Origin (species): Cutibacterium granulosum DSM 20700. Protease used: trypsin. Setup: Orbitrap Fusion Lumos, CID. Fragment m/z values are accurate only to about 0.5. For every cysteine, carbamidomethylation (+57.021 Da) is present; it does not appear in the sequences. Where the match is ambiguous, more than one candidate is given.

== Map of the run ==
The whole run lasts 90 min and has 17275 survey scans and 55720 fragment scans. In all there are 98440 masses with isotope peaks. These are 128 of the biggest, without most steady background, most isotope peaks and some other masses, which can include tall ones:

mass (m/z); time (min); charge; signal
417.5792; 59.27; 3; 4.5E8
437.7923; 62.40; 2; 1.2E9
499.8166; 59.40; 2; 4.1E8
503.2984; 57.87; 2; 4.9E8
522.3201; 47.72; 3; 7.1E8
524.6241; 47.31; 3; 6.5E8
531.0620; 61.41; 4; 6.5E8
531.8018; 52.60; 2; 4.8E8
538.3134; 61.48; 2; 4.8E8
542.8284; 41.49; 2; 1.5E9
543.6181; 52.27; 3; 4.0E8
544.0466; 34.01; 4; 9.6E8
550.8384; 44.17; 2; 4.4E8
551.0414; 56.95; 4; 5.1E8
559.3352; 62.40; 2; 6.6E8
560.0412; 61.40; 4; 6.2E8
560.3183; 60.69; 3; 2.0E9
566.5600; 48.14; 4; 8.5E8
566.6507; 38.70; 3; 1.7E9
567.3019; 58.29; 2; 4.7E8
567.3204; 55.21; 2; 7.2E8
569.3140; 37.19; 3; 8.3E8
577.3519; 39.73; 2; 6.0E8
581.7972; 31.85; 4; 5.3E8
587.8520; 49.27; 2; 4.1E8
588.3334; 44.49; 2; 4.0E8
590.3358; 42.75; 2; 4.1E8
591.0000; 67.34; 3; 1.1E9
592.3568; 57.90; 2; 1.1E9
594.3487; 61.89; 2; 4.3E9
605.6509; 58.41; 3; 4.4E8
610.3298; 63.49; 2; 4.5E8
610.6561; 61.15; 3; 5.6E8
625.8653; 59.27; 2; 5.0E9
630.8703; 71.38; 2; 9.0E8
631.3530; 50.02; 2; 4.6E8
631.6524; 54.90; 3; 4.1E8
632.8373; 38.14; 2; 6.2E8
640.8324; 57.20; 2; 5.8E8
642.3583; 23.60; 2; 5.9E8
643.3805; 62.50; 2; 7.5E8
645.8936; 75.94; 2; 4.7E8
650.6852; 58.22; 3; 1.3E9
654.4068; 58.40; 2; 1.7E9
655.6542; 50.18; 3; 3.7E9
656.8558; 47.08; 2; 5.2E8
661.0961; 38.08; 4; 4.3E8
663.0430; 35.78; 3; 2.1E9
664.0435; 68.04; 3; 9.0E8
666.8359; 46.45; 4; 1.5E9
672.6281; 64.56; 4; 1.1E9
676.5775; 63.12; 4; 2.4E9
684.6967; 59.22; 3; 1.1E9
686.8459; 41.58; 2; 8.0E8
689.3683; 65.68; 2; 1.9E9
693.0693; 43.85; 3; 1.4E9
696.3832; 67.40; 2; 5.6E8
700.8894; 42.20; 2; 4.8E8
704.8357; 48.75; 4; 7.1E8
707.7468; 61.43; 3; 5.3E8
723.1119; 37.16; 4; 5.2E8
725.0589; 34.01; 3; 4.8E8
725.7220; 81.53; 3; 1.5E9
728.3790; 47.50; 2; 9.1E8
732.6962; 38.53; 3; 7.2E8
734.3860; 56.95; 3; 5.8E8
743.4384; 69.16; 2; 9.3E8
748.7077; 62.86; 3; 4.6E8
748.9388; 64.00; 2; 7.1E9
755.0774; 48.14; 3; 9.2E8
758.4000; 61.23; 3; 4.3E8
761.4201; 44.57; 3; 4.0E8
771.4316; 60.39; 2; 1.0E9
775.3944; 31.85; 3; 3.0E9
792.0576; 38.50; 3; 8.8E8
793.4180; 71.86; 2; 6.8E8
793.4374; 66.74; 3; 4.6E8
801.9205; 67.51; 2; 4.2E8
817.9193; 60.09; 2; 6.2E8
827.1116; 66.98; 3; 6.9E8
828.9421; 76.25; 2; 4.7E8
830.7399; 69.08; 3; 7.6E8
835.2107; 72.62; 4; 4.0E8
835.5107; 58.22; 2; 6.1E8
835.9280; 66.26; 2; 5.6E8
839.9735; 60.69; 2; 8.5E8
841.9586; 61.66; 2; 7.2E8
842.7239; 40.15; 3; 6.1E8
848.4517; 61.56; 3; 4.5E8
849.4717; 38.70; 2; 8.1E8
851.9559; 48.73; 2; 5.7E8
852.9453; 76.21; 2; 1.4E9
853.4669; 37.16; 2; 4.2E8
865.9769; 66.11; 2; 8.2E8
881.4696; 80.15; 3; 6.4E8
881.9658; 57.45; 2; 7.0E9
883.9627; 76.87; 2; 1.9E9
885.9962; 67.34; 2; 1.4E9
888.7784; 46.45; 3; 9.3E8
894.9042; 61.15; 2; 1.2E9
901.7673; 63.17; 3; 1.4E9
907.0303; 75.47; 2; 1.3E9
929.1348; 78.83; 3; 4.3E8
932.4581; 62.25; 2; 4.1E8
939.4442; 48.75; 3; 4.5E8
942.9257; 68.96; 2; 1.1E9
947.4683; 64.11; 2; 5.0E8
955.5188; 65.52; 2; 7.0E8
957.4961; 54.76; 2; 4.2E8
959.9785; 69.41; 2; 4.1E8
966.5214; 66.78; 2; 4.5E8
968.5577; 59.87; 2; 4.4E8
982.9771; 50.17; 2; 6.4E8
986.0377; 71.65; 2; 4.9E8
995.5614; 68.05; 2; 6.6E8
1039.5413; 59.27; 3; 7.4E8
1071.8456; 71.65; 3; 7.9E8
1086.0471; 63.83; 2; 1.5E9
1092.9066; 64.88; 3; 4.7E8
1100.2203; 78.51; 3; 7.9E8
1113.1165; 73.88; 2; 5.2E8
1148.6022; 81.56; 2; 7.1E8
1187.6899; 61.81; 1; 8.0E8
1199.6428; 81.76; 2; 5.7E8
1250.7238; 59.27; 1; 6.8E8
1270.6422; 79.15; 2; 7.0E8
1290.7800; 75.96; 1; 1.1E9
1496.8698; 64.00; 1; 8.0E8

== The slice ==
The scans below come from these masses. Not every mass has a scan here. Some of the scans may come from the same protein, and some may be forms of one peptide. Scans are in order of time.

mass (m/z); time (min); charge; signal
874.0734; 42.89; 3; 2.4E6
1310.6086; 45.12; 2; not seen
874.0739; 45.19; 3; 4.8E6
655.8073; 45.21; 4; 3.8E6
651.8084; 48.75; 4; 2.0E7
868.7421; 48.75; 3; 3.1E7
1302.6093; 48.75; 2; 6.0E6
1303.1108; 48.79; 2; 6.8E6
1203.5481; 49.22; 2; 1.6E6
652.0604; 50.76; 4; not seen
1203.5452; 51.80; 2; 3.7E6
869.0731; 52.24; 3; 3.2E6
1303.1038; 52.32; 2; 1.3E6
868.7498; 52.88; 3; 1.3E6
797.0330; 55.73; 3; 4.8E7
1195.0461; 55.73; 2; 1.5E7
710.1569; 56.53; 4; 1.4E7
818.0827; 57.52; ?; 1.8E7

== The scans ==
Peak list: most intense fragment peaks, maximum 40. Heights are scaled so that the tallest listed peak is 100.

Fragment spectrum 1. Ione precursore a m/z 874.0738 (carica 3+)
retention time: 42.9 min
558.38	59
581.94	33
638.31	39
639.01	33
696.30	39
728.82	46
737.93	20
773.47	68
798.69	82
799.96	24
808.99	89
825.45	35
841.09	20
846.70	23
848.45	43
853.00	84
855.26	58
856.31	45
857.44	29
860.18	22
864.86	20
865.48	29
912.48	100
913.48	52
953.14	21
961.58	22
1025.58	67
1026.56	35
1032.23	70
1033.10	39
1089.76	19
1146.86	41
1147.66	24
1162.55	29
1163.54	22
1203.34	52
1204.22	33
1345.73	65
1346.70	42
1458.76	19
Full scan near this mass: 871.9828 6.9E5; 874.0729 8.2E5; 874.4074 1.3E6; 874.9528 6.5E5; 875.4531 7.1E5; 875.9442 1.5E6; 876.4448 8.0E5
Assigned peaks:
m/z 696.30: y6
m/z 825.45: y7
m/z 912.48: y8
m/z 1025.58: y9
m/z 1162.55: y10
m/z 581.94: y10^2
m/z 638.31: y11^2
m/z 953.14: y16^2
m/z 1032.23: y18^2
m/z 1089.76: y19^2
m/z 1146.86: y20^2
m/z 1203.34: y21^2
m/z 558.38: b5
m/z 1345.73: b12
m/z 1458.76: b13
m/z 798.69: b14^2
m/z 855.26: b15^2
m/z 913.48: y8 M+1
m/z 1026.56: y9 M+1
m/z 1163.54: y10 M+1
m/z 1346.70: b12 M+1
Interpretation: SKINDGTSYYTDIHLSESGMM[Oxidation]VR, probability 0.50 or SKINDGTSYYTDIHLSESGM[Oxidation]MVR, probability 0.50

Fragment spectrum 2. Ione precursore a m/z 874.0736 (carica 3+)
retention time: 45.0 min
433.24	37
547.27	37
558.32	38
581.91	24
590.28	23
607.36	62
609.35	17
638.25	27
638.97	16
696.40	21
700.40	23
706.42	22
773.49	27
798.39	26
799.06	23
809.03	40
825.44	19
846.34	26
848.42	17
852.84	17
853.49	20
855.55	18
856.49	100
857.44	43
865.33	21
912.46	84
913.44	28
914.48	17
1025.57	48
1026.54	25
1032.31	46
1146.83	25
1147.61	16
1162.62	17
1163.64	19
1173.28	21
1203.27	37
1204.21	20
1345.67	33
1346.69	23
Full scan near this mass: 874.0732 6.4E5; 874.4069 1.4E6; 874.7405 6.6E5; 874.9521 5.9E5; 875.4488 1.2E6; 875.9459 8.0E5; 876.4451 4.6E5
Assigned peaks:
m/z 609.35: y5
m/z 696.40: y6
m/z 825.44: y7
m/z 912.46: y8
m/z 1025.57: y9
m/z 1162.62: y10
m/z 581.91: y10^2
m/z 638.25: y11^2
m/z 1032.31: y18^2
m/z 1146.83: y20^2
m/z 1203.27: y21^2
m/z 558.32: b5
m/z 1345.67: b12
m/z 798.39: b14^2
m/z 913.44: y8 M+1
m/z 1026.54: y9 M+1
m/z 1346.69: b12 M+1
Interpretation: SKINDGTSYYTDIHLSESGMM[Oxidation]VR, probability 0.50 or SKINDGTSYYTDIHLSESGM[Oxidation]MVR, probability 0.40

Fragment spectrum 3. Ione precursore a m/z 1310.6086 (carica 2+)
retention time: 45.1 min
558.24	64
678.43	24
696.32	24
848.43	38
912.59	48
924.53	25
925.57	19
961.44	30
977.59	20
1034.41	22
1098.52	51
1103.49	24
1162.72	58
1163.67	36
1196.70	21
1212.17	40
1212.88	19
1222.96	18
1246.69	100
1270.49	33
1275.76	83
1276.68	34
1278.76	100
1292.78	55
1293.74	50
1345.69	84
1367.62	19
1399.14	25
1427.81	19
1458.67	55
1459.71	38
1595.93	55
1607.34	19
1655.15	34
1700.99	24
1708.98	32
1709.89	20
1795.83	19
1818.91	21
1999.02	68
Assigned peaks:
m/z 912.59: y8
m/z 1162.72: y10
m/z 1275.76: y11
m/z 1345.69: b12
m/z 1595.93: b14
m/z 1708.98: b15
m/z 1795.83: b16
m/z 678.43: y6-H2O
m/z 696.32: y6 or y12^2
m/z 1163.67: y10 M+1
m/z 1276.68: y11 M+1
m/z 1709.89: b15 M+1
Interpretation: SKINDGTSYYTDIHLSESGMM[Oxidation]VR, probability 0.45 or SKINDGTSYYTDIHLSESGM[Oxidation]MVR, probability 0.45

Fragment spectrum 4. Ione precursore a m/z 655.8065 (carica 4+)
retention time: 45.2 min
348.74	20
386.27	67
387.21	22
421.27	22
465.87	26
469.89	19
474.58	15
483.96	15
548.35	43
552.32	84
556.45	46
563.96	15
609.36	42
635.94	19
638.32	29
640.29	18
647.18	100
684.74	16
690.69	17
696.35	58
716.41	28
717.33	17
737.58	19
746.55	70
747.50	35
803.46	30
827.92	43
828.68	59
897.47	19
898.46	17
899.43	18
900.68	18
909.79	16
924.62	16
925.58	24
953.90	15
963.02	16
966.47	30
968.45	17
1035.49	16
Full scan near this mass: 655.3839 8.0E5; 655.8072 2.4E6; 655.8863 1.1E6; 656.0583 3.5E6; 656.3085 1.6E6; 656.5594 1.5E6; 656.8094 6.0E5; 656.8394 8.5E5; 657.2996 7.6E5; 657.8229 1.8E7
Assigned peaks:
m/z 421.27: y3
m/z 552.32: y4
m/z 609.36: y5
m/z 696.35: y6
m/z 348.74: y6^2
m/z 638.32: y11^2
m/z 746.55: y13^2
m/z 827.92: y14^2
m/z 909.79: y15^2
m/z 635.94: y16^3
m/z 716.41: b7
m/z 803.46: b8
m/z 966.47: b9
m/z 483.96: b9^2
m/z 963.02: b17^2
m/z 690.69: b19^3
m/z 737.58: y13-H2O^2
m/z 717.33: b7 M+1
Interpretation: SKINDGTSYYTDIHLSESGMM[Oxidation]VR, probability 0.75 or SKINDGTSYYTDIHLSESGM[Oxidation]MVR, probability 0.15

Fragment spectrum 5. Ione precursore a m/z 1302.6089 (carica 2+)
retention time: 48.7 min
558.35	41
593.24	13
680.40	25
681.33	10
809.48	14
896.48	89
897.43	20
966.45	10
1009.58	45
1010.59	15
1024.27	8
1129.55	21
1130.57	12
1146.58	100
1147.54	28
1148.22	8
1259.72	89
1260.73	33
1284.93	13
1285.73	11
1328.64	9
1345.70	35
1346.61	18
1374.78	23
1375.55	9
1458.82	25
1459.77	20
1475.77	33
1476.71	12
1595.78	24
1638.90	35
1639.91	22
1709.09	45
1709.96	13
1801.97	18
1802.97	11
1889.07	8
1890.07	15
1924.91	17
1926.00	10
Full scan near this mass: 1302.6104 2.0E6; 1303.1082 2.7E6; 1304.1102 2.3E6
Assigned peaks:
m/z 593.24: y5
m/z 680.40: y6
m/z 809.48: y7
m/z 896.48: y8
m/z 1009.58: y9
m/z 1146.58: y10
m/z 1259.72: y11
m/z 1374.78: y12
m/z 1475.77: y13
m/z 1638.90: y14
m/z 1801.97: y15
m/z 1889.07: y16
m/z 1024.27: y18^2
m/z 558.35: b5
m/z 966.45: b9
m/z 1345.70: b12
m/z 1458.82: b13
m/z 1595.78: b14
m/z 1709.09: b15
m/z 1924.91: b17
m/z 1328.64: b12-NH3
m/z 1129.55: b10 or y10-NH3
m/z 681.33: y6 M+1
m/z 897.43: y8 M+1
m/z 1010.59: y9 M+1
m/z 1147.54: y10 M+1
m/z 1260.73: y11 M+1
m/z 1346.61: b12 M+1
m/z 1459.77: b13 M+1
m/z 1476.71: y13 M+1
m/z 1639.91: y14 M+1
m/z 1709.96: b15 M+1
m/z 1802.97: y15 M+1
m/z 1926.00: b17 M+1
Interpretation: SKINDGTSYYTDIHLSESGMMVR, probability 0.99

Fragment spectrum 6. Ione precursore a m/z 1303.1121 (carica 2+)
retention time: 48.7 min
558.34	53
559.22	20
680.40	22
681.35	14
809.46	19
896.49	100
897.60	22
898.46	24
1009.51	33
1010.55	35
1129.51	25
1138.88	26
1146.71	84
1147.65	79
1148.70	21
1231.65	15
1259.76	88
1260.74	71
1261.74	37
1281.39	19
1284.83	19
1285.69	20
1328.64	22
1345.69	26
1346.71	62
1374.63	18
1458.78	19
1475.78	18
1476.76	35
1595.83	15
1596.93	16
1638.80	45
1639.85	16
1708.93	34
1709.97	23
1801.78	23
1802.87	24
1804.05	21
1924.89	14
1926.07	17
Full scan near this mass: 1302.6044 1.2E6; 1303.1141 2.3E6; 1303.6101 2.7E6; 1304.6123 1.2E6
Assigned peaks:
m/z 680.40: y6
m/z 809.46: y7
m/z 896.49: y8
m/z 1009.51: y9
m/z 1146.71: y10
m/z 1259.76: y11
m/z 1374.63: y12
m/z 1475.78: y13
m/z 1638.80: y14
m/z 1801.78: y15
m/z 1138.88: y20^2
m/z 558.34: b5
m/z 1129.51: b10
m/z 1345.69: b12
m/z 1458.78: b13
m/z 1595.83: b14
m/z 1708.93: b15
m/z 898.46: b16^2
m/z 1924.89: b17
m/z 1328.64: b12-NH3
m/z 559.22: b5 M+1
m/z 897.60: y8 M+1
m/z 1260.74: y11 M+1
m/z 1596.93: b14 M+1
m/z 1639.85: y14 M+1
m/z 1709.97: b15 M+1
m/z 1802.87: y15 M+1
m/z 1926.07: b17 M+1
Interpretation: SKINDGTSYYTDIHLSESGMMVR isolated at M+1, probability 0.99

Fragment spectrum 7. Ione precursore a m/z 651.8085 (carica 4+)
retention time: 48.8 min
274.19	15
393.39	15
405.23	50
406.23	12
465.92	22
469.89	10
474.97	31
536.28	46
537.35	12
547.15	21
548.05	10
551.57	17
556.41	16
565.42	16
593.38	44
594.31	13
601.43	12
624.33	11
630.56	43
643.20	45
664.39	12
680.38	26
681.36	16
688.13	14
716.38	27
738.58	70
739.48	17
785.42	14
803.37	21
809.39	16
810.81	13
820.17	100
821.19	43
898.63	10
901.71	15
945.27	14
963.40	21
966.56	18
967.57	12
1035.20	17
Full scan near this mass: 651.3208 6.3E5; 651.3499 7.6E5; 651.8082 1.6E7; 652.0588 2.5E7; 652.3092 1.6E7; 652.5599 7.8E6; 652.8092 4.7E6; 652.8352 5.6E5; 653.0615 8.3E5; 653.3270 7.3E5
The same neutral mass as scan 5, in a different charge state and at about the same time. Shared peaks include that scan's b9, y5, y6 and y7.
Assigned peaks:
m/z 274.19: y2
m/z 405.23: y3
m/z 536.28: y4
m/z 593.38: y5
m/z 680.38: y6
m/z 809.39: y7
m/z 688.13: y12^2
m/z 738.58: y13^2
m/z 820.17: y14^2
m/z 547.15: y14^3
m/z 901.71: y15^2
m/z 601.43: y15^3
m/z 945.27: y16^2
m/z 716.38: b7
m/z 803.37: b8
m/z 966.56: b9
m/z 565.42: b10^2
m/z 898.63: b16^2
m/z 963.40: b17^2
m/z 1035.20: b19^2
m/z 785.42: b8-H2O
m/z 630.56: y11^2 or y16^3
m/z 664.39: b12-H2O^2 or y17^3
m/z 810.81: b22^3 or y14-H2O^2
m/z 406.23: y3 M+1
m/z 537.35: y4 M+1
m/z 594.31: y5 M+1
m/z 967.57: b9 M+1
Interpretation: SKINDGTSYYTDIHLSESGMMVR, probability 0.99

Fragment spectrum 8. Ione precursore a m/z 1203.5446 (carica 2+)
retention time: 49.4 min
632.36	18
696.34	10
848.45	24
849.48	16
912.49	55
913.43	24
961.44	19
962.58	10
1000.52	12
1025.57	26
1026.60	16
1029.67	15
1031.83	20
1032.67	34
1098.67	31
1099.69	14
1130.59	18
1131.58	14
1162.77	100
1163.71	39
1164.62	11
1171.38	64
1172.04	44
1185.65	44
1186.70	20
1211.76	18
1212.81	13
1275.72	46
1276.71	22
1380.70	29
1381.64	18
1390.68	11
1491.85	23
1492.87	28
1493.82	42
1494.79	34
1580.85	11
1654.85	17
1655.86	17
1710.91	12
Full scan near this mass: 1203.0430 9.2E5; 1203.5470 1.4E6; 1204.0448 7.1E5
Assigned peaks:
m/z 696.34: y6
m/z 912.49: y8
m/z 1025.57: y9
m/z 1162.77: y10
m/z 1275.72: y11
m/z 1390.68: y12
m/z 1491.85: y13
m/z 1654.85: y14
m/z 1130.59: b10
m/z 1380.70: b12
m/z 1493.82: b13
m/z 1580.85: b14
m/z 913.43: y8 M+1
m/z 1026.60: y9 M+1
m/z 1131.58: b10 M+1
m/z 1163.71: y10 M+1
m/z 1276.71: y11 M+1
m/z 1381.64: b12 M+1
m/z 1494.79: b13 M+1
m/z 1655.86: y14 M+1
Interpretation: INDGTSYYTDIHLSESGM[Oxidation]MVR isolated at M+1, probability 0.50 or INDGTSYYTDIHLSESGMM[Oxidation]VR isolated at M+1, probability 0.45

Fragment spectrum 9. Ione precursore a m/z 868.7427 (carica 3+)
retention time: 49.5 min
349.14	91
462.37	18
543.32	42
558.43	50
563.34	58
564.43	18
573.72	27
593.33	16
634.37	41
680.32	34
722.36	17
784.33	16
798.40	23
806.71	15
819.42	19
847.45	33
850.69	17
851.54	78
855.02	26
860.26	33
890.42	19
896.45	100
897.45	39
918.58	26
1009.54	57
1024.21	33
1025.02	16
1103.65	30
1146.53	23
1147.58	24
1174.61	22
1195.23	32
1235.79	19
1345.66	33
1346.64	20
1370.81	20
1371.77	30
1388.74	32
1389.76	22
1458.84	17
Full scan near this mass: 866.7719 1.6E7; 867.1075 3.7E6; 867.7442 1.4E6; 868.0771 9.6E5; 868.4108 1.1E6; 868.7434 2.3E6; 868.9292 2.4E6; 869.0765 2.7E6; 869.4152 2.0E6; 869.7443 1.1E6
The same neutral mass as scan 5, at another charge. Shared peaks include scan 5's b12, b13, y5, y6, y8, y9, y10 and y18^2.
Assigned peaks:
m/z 593.33: y5
m/z 680.32: y6
m/z 896.45: y8
m/z 1009.54: y9
m/z 1146.53: y10
m/z 1024.21: y18^2
m/z 1195.23: y21^2
m/z 558.43: b5
m/z 1345.66: b12
m/z 1458.84: b13
m/z 798.40: b14^2
m/z 855.02: b15^2
m/z 897.45: y8 M+1
m/z 1346.64: b12 M+1
Interpretation: SKINDGTSYYTDIHLSESGMMVR, probability 0.90

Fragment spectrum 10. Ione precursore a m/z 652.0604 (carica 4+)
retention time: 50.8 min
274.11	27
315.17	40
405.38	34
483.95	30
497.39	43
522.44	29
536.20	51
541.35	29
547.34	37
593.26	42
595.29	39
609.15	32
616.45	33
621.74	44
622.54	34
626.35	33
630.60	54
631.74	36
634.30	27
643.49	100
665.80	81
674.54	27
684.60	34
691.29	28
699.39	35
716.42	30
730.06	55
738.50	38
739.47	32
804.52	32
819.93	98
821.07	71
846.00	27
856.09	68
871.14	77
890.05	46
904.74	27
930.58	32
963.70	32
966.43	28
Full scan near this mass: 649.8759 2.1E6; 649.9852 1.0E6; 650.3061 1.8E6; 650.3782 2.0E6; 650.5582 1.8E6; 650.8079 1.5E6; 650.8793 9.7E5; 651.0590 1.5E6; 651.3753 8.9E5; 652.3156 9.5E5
Assigned peaks:
m/z 274.11: y2
m/z 536.20: y4
m/z 593.26: y5
m/z 738.50: y13^2
m/z 819.93: y14^2
m/z 716.42: b7
m/z 966.43: b9
m/z 483.95: b9^2
m/z 730.06: b13^2
m/z 846.00: b15-H2O^2
m/z 405.38: y3 or y7^2
m/z 630.60: y11^2 or y16^3
Interpretation: SKINDGTSYYTDIHLSESGMMVR isolated at M+1, probability 0.90

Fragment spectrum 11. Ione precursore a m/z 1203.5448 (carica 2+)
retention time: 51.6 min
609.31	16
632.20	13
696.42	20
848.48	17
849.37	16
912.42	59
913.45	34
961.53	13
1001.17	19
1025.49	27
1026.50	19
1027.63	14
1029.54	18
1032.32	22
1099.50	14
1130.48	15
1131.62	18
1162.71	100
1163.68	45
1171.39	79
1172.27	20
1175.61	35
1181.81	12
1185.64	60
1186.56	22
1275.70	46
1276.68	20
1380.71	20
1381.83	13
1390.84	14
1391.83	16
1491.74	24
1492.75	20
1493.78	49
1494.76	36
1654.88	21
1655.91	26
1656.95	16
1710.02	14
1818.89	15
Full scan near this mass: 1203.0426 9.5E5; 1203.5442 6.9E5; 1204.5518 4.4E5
Assigned peaks:
m/z 609.31: y5
m/z 696.42: y6
m/z 912.42: y8
m/z 1025.49: y9
m/z 1162.71: y10
m/z 1275.70: y11
m/z 1390.84: y12
m/z 1491.74: y13
m/z 1654.88: y14
m/z 1032.32: y18^2
m/z 1130.48: b10
m/z 1380.71: b12
m/z 1493.78: b13
m/z 913.45: y8 M+1
m/z 1026.50: y9 M+1
m/z 1163.68: y10 M+1
m/z 1276.68: y11 M+1
m/z 1381.83: b12 M+1
m/z 1492.75: y13 M+1
m/z 1494.76: b13 M+1
m/z 1655.91: y14 M+1
Interpretation: INDGTSYYTDIHLSESGMM[Oxidation]VR isolated at M+1, probability 0.55 or INDGTSYYTDIHLSESGM[Oxidation]MVR isolated at M+1, probability 0.45

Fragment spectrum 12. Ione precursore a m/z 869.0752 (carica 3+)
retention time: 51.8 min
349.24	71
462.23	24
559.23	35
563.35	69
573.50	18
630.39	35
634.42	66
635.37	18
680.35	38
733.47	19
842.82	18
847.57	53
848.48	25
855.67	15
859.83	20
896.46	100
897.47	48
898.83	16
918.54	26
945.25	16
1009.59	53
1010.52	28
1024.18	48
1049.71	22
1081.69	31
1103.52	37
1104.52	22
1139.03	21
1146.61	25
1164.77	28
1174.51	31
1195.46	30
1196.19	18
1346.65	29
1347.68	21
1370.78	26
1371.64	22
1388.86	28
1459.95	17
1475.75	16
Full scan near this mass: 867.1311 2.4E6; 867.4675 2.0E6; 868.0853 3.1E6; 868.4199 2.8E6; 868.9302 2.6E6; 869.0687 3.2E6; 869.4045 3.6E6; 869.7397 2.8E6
Relative to scan 9, this peptide measures about 1.00 Da heavier. Shared peaks include scan 9's y6, y8, y9, y10, y18^2 and y21^2.
Assigned peaks:
m/z 680.35: y6
m/z 896.46: y8
m/z 1009.59: y9
m/z 1146.61: y10
m/z 630.39: y11^2
m/z 1475.75: y13
m/z 945.25: y16^2
m/z 1024.18: y18^2
m/z 1081.69: y19^2
m/z 1139.03: y20^2
m/z 1195.46: y21^2
m/z 559.23: b5
m/z 1346.65: b12
m/z 855.67: b15^2
m/z 898.83: b16^2
m/z 897.47: y8 M+1
m/z 1010.52: y9 M+1
m/z 1347.68: b12 M+1
Interpretation: SKIN[Deamidated]DGTSYYTDIHLSESGMMVR, probability 0.90

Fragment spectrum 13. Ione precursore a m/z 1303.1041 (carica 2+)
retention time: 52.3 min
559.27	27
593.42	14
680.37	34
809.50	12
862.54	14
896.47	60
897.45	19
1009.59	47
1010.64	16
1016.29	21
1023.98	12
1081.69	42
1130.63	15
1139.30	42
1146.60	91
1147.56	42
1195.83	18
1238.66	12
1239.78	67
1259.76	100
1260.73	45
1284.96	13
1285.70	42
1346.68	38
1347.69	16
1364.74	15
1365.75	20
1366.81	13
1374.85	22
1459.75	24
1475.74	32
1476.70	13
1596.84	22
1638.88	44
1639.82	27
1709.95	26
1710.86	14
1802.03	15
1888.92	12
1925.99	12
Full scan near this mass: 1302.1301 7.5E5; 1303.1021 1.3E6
The same neutral mass as scan 12, at another charge. The peaks in common include that scan's y8, y9, y10, y13, y18^2, y19^2, y20^2 and y21^2.
Assigned peaks:
m/z 593.42: y5
m/z 680.37: y6
m/z 809.50: y7
m/z 896.47: y8
m/z 1009.59: y9
m/z 1146.60: y10
m/z 1259.76: y11
m/z 1374.85: y12
m/z 1475.74: y13
m/z 1638.88: y14
m/z 1802.03: y15
m/z 1888.92: y16
m/z 1023.98: y18^2
m/z 1081.69: y19^2
m/z 1139.30: y20^2
m/z 1195.83: y21^2
m/z 559.27: b5
m/z 1130.63: b10
m/z 1346.68: b12
m/z 1459.75: b13
m/z 1596.84: b14
m/z 1709.95: b15
m/z 1925.99: b17
m/z 897.45: y8 M+1
m/z 1010.64: y9 M+1
m/z 1147.56: y10 M+1
m/z 1260.73: y11 M+1
m/z 1347.69: b12 M+1
m/z 1476.70: y13 M+1
m/z 1639.82: y14 M+1
m/z 1710.86: b15 M+1
Interpretation: SKIN[Deamidated]DGTSYYTDIHLSESGMMVR, probability 0.95

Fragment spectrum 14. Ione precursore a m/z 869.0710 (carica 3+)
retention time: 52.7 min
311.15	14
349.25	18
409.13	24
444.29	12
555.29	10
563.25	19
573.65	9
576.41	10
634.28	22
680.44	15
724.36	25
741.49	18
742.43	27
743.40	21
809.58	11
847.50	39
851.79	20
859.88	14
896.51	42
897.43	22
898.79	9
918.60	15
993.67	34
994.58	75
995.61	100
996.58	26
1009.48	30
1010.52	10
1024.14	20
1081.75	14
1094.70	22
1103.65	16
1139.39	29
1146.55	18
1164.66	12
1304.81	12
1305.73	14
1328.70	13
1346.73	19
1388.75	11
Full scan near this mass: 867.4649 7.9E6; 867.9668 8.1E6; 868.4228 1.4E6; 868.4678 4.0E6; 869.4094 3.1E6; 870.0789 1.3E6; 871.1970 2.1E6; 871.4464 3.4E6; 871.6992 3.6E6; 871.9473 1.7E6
Same neutral mass as scan 13, in a different charge state and at about the same time. Recurring here: that scan's y6, y7, y8, y9, y10, y18^2, y19^2 and y20^2.
Assigned peaks:
m/z 680.44: y6
m/z 809.58: y7
m/z 896.51: y8
m/z 1009.48: y9
m/z 1146.55: y10
m/z 995.61: y17^2
m/z 1024.14: y18^2
m/z 1081.75: y19^2
m/z 1139.39: y20^2
m/z 444.29: b4
m/z 1346.73: b12
m/z 576.41: y5-NH3
m/z 1328.70: b12-H2O
m/z 897.43: y8 M+1
m/z 1010.52: y9 M+1
Interpretation: SKIN[Deamidated]DGTSYYTDIHLSESGMMVR, probability 0.85 or anything else, probability 0.15

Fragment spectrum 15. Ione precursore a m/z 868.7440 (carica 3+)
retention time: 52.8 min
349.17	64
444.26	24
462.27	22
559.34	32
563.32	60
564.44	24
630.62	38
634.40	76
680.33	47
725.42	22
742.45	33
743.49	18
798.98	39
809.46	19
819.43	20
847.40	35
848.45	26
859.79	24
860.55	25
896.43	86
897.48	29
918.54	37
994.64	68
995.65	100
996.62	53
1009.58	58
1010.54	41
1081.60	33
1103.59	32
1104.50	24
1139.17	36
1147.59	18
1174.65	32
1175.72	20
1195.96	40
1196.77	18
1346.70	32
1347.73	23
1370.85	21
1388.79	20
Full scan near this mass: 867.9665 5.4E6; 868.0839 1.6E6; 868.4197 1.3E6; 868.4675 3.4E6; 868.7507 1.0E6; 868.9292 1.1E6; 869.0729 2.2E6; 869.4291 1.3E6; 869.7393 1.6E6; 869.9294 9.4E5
The same precursor as scan 9, but 3 min later. Shared peaks include that scan's y6, y8 and y9.
Assigned peaks:
m/z 680.33: y6
m/z 809.46: y7
m/z 896.43: y8
m/z 1009.58: y9
m/z 995.65: y17^2
m/z 1081.60: y19^2
m/z 630.62: y11^2 or y16^3
m/z 897.48: y8 M+1
m/z 1010.54: y9 M+1
Interpretation: SKINDGTSYYTDIHLSESGMMVR, probability 0.90

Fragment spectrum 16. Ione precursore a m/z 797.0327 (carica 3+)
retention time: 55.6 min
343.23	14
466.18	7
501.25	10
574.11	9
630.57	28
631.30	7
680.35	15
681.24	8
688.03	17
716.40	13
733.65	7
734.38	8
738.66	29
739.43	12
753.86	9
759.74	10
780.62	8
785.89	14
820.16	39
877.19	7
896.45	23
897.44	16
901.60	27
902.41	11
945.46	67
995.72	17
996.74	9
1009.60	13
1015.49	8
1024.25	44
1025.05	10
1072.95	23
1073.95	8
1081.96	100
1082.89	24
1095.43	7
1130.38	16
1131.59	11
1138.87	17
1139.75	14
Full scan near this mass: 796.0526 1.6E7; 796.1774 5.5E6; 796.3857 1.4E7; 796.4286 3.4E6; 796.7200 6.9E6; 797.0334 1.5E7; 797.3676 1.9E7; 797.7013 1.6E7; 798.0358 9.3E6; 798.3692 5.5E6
Against scan 5, this peptide measures about 215.13 Da lighter. Recurring here: scan 5's y6, y8, y9 and y18^2. Moved by the same mass: that scan's b5 to 343.23 (b3 here).
Assigned peaks:
m/z 680.35: y6
m/z 896.45: y8
m/z 1009.60: y9
m/z 574.11: y10^2
m/z 688.03: y12^2
m/z 820.16: y14^2
m/z 901.60: y15^2
m/z 995.72: y17^2
m/z 1024.25: y18^2
m/z 1081.96: y19^2
m/z 1138.87: y20^2
m/z 759.74: y20^3
m/z 343.23: b3
m/z 501.25: b5
m/z 1015.49: b9
m/z 734.38: b7-NH3
m/z 630.57: y11^2 or y16^3
m/z 738.66: y13^2 or b13-H2O^2
m/z 681.24: y6 M+1
Interpretation: INDGTSYYTDIHLSESGMMVR, probability 0.99

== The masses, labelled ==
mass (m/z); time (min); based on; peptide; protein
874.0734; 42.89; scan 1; SKINDGTSYYTDIHLSESGMM[Oxidation]VR (site uncertain); Acetyl-CoA hydrolase (A0A9X5R3K9)
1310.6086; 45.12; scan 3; SKINDGTSYYTDIHLSESGMM[Oxidation]VR (site uncertain); Acetyl-CoA hydrolase (A0A9X5R3K9)
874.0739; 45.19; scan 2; SKINDGTSYYTDIHLSESGMM[Oxidation]VR (site uncertain); Acetyl-CoA hydrolase (A0A9X5R3K9)
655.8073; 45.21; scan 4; SKINDGTSYYTDIHLSESGMM[Oxidation]VR (site uncertain); Acetyl-CoA hydrolase (A0A9X5R3K9)
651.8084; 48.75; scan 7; SKINDGTSYYTDIHLSESGMMVR; Acetyl-CoA hydrolase (A0A9X5R3K9)
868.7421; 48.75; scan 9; SKINDGTSYYTDIHLSESGMMVR; Acetyl-CoA hydrolase (A0A9X5R3K9)
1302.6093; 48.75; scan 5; SKINDGTSYYTDIHLSESGMMVR; Acetyl-CoA hydrolase (A0A9X5R3K9)
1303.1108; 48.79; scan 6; SKINDGTSYYTDIHLSESGMMVR isolated at M+1; Acetyl-CoA hydrolase (A0A9X5R3K9)
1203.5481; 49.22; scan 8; INDGTSYYTDIHLSESGM[Oxidation]MVR isolated at M+1 (site uncertain); Acetyl-CoA hydrolase (A0A9X5R3K9)
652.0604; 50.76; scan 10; SKINDGTSYYTDIHLSESGMMVR isolated at M+1; Acetyl-CoA hydrolase (A0A9X5R3K9)
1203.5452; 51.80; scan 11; INDGTSYYTDIHLSESGMM[Oxidation]VR isolated at M+1 (site uncertain); Acetyl-CoA hydrolase (A0A9X5R3K9)
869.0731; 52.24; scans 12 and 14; SKIN[Deamidated]DGTSYYTDIHLSESGMMVR; Acetyl-CoA hydrolase (A0A9X5R3K9)
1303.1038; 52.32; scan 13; SKIN[Deamidated]DGTSYYTDIHLSESGMMVR; Acetyl-CoA hydrolase (A0A9X5R3K9)
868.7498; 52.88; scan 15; SKINDGTSYYTDIHLSESGMMVR; Acetyl-CoA hydrolase (A0A9X5R3K9)
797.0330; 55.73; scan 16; INDGTSYYTDIHLSESGMMVR; Acetyl-CoA hydrolase (A0A9X5R3K9)
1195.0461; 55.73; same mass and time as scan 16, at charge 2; INDGTSYYTDIHLSESGMMVR; Acetyl-CoA hydrolase (A0A9X5R3K9)
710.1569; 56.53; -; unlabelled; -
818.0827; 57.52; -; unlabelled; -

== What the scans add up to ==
- Scans 1, 2, 3, 4, 5, 6, 7, 8, 9, 10, 11, 12, 13, 14, 15 and 16: 2 peptides of Acetyl-CoA hydrolase (L860_06380, A0A9X5R3K9). These scans cover residues 100-122 of its 504 residues.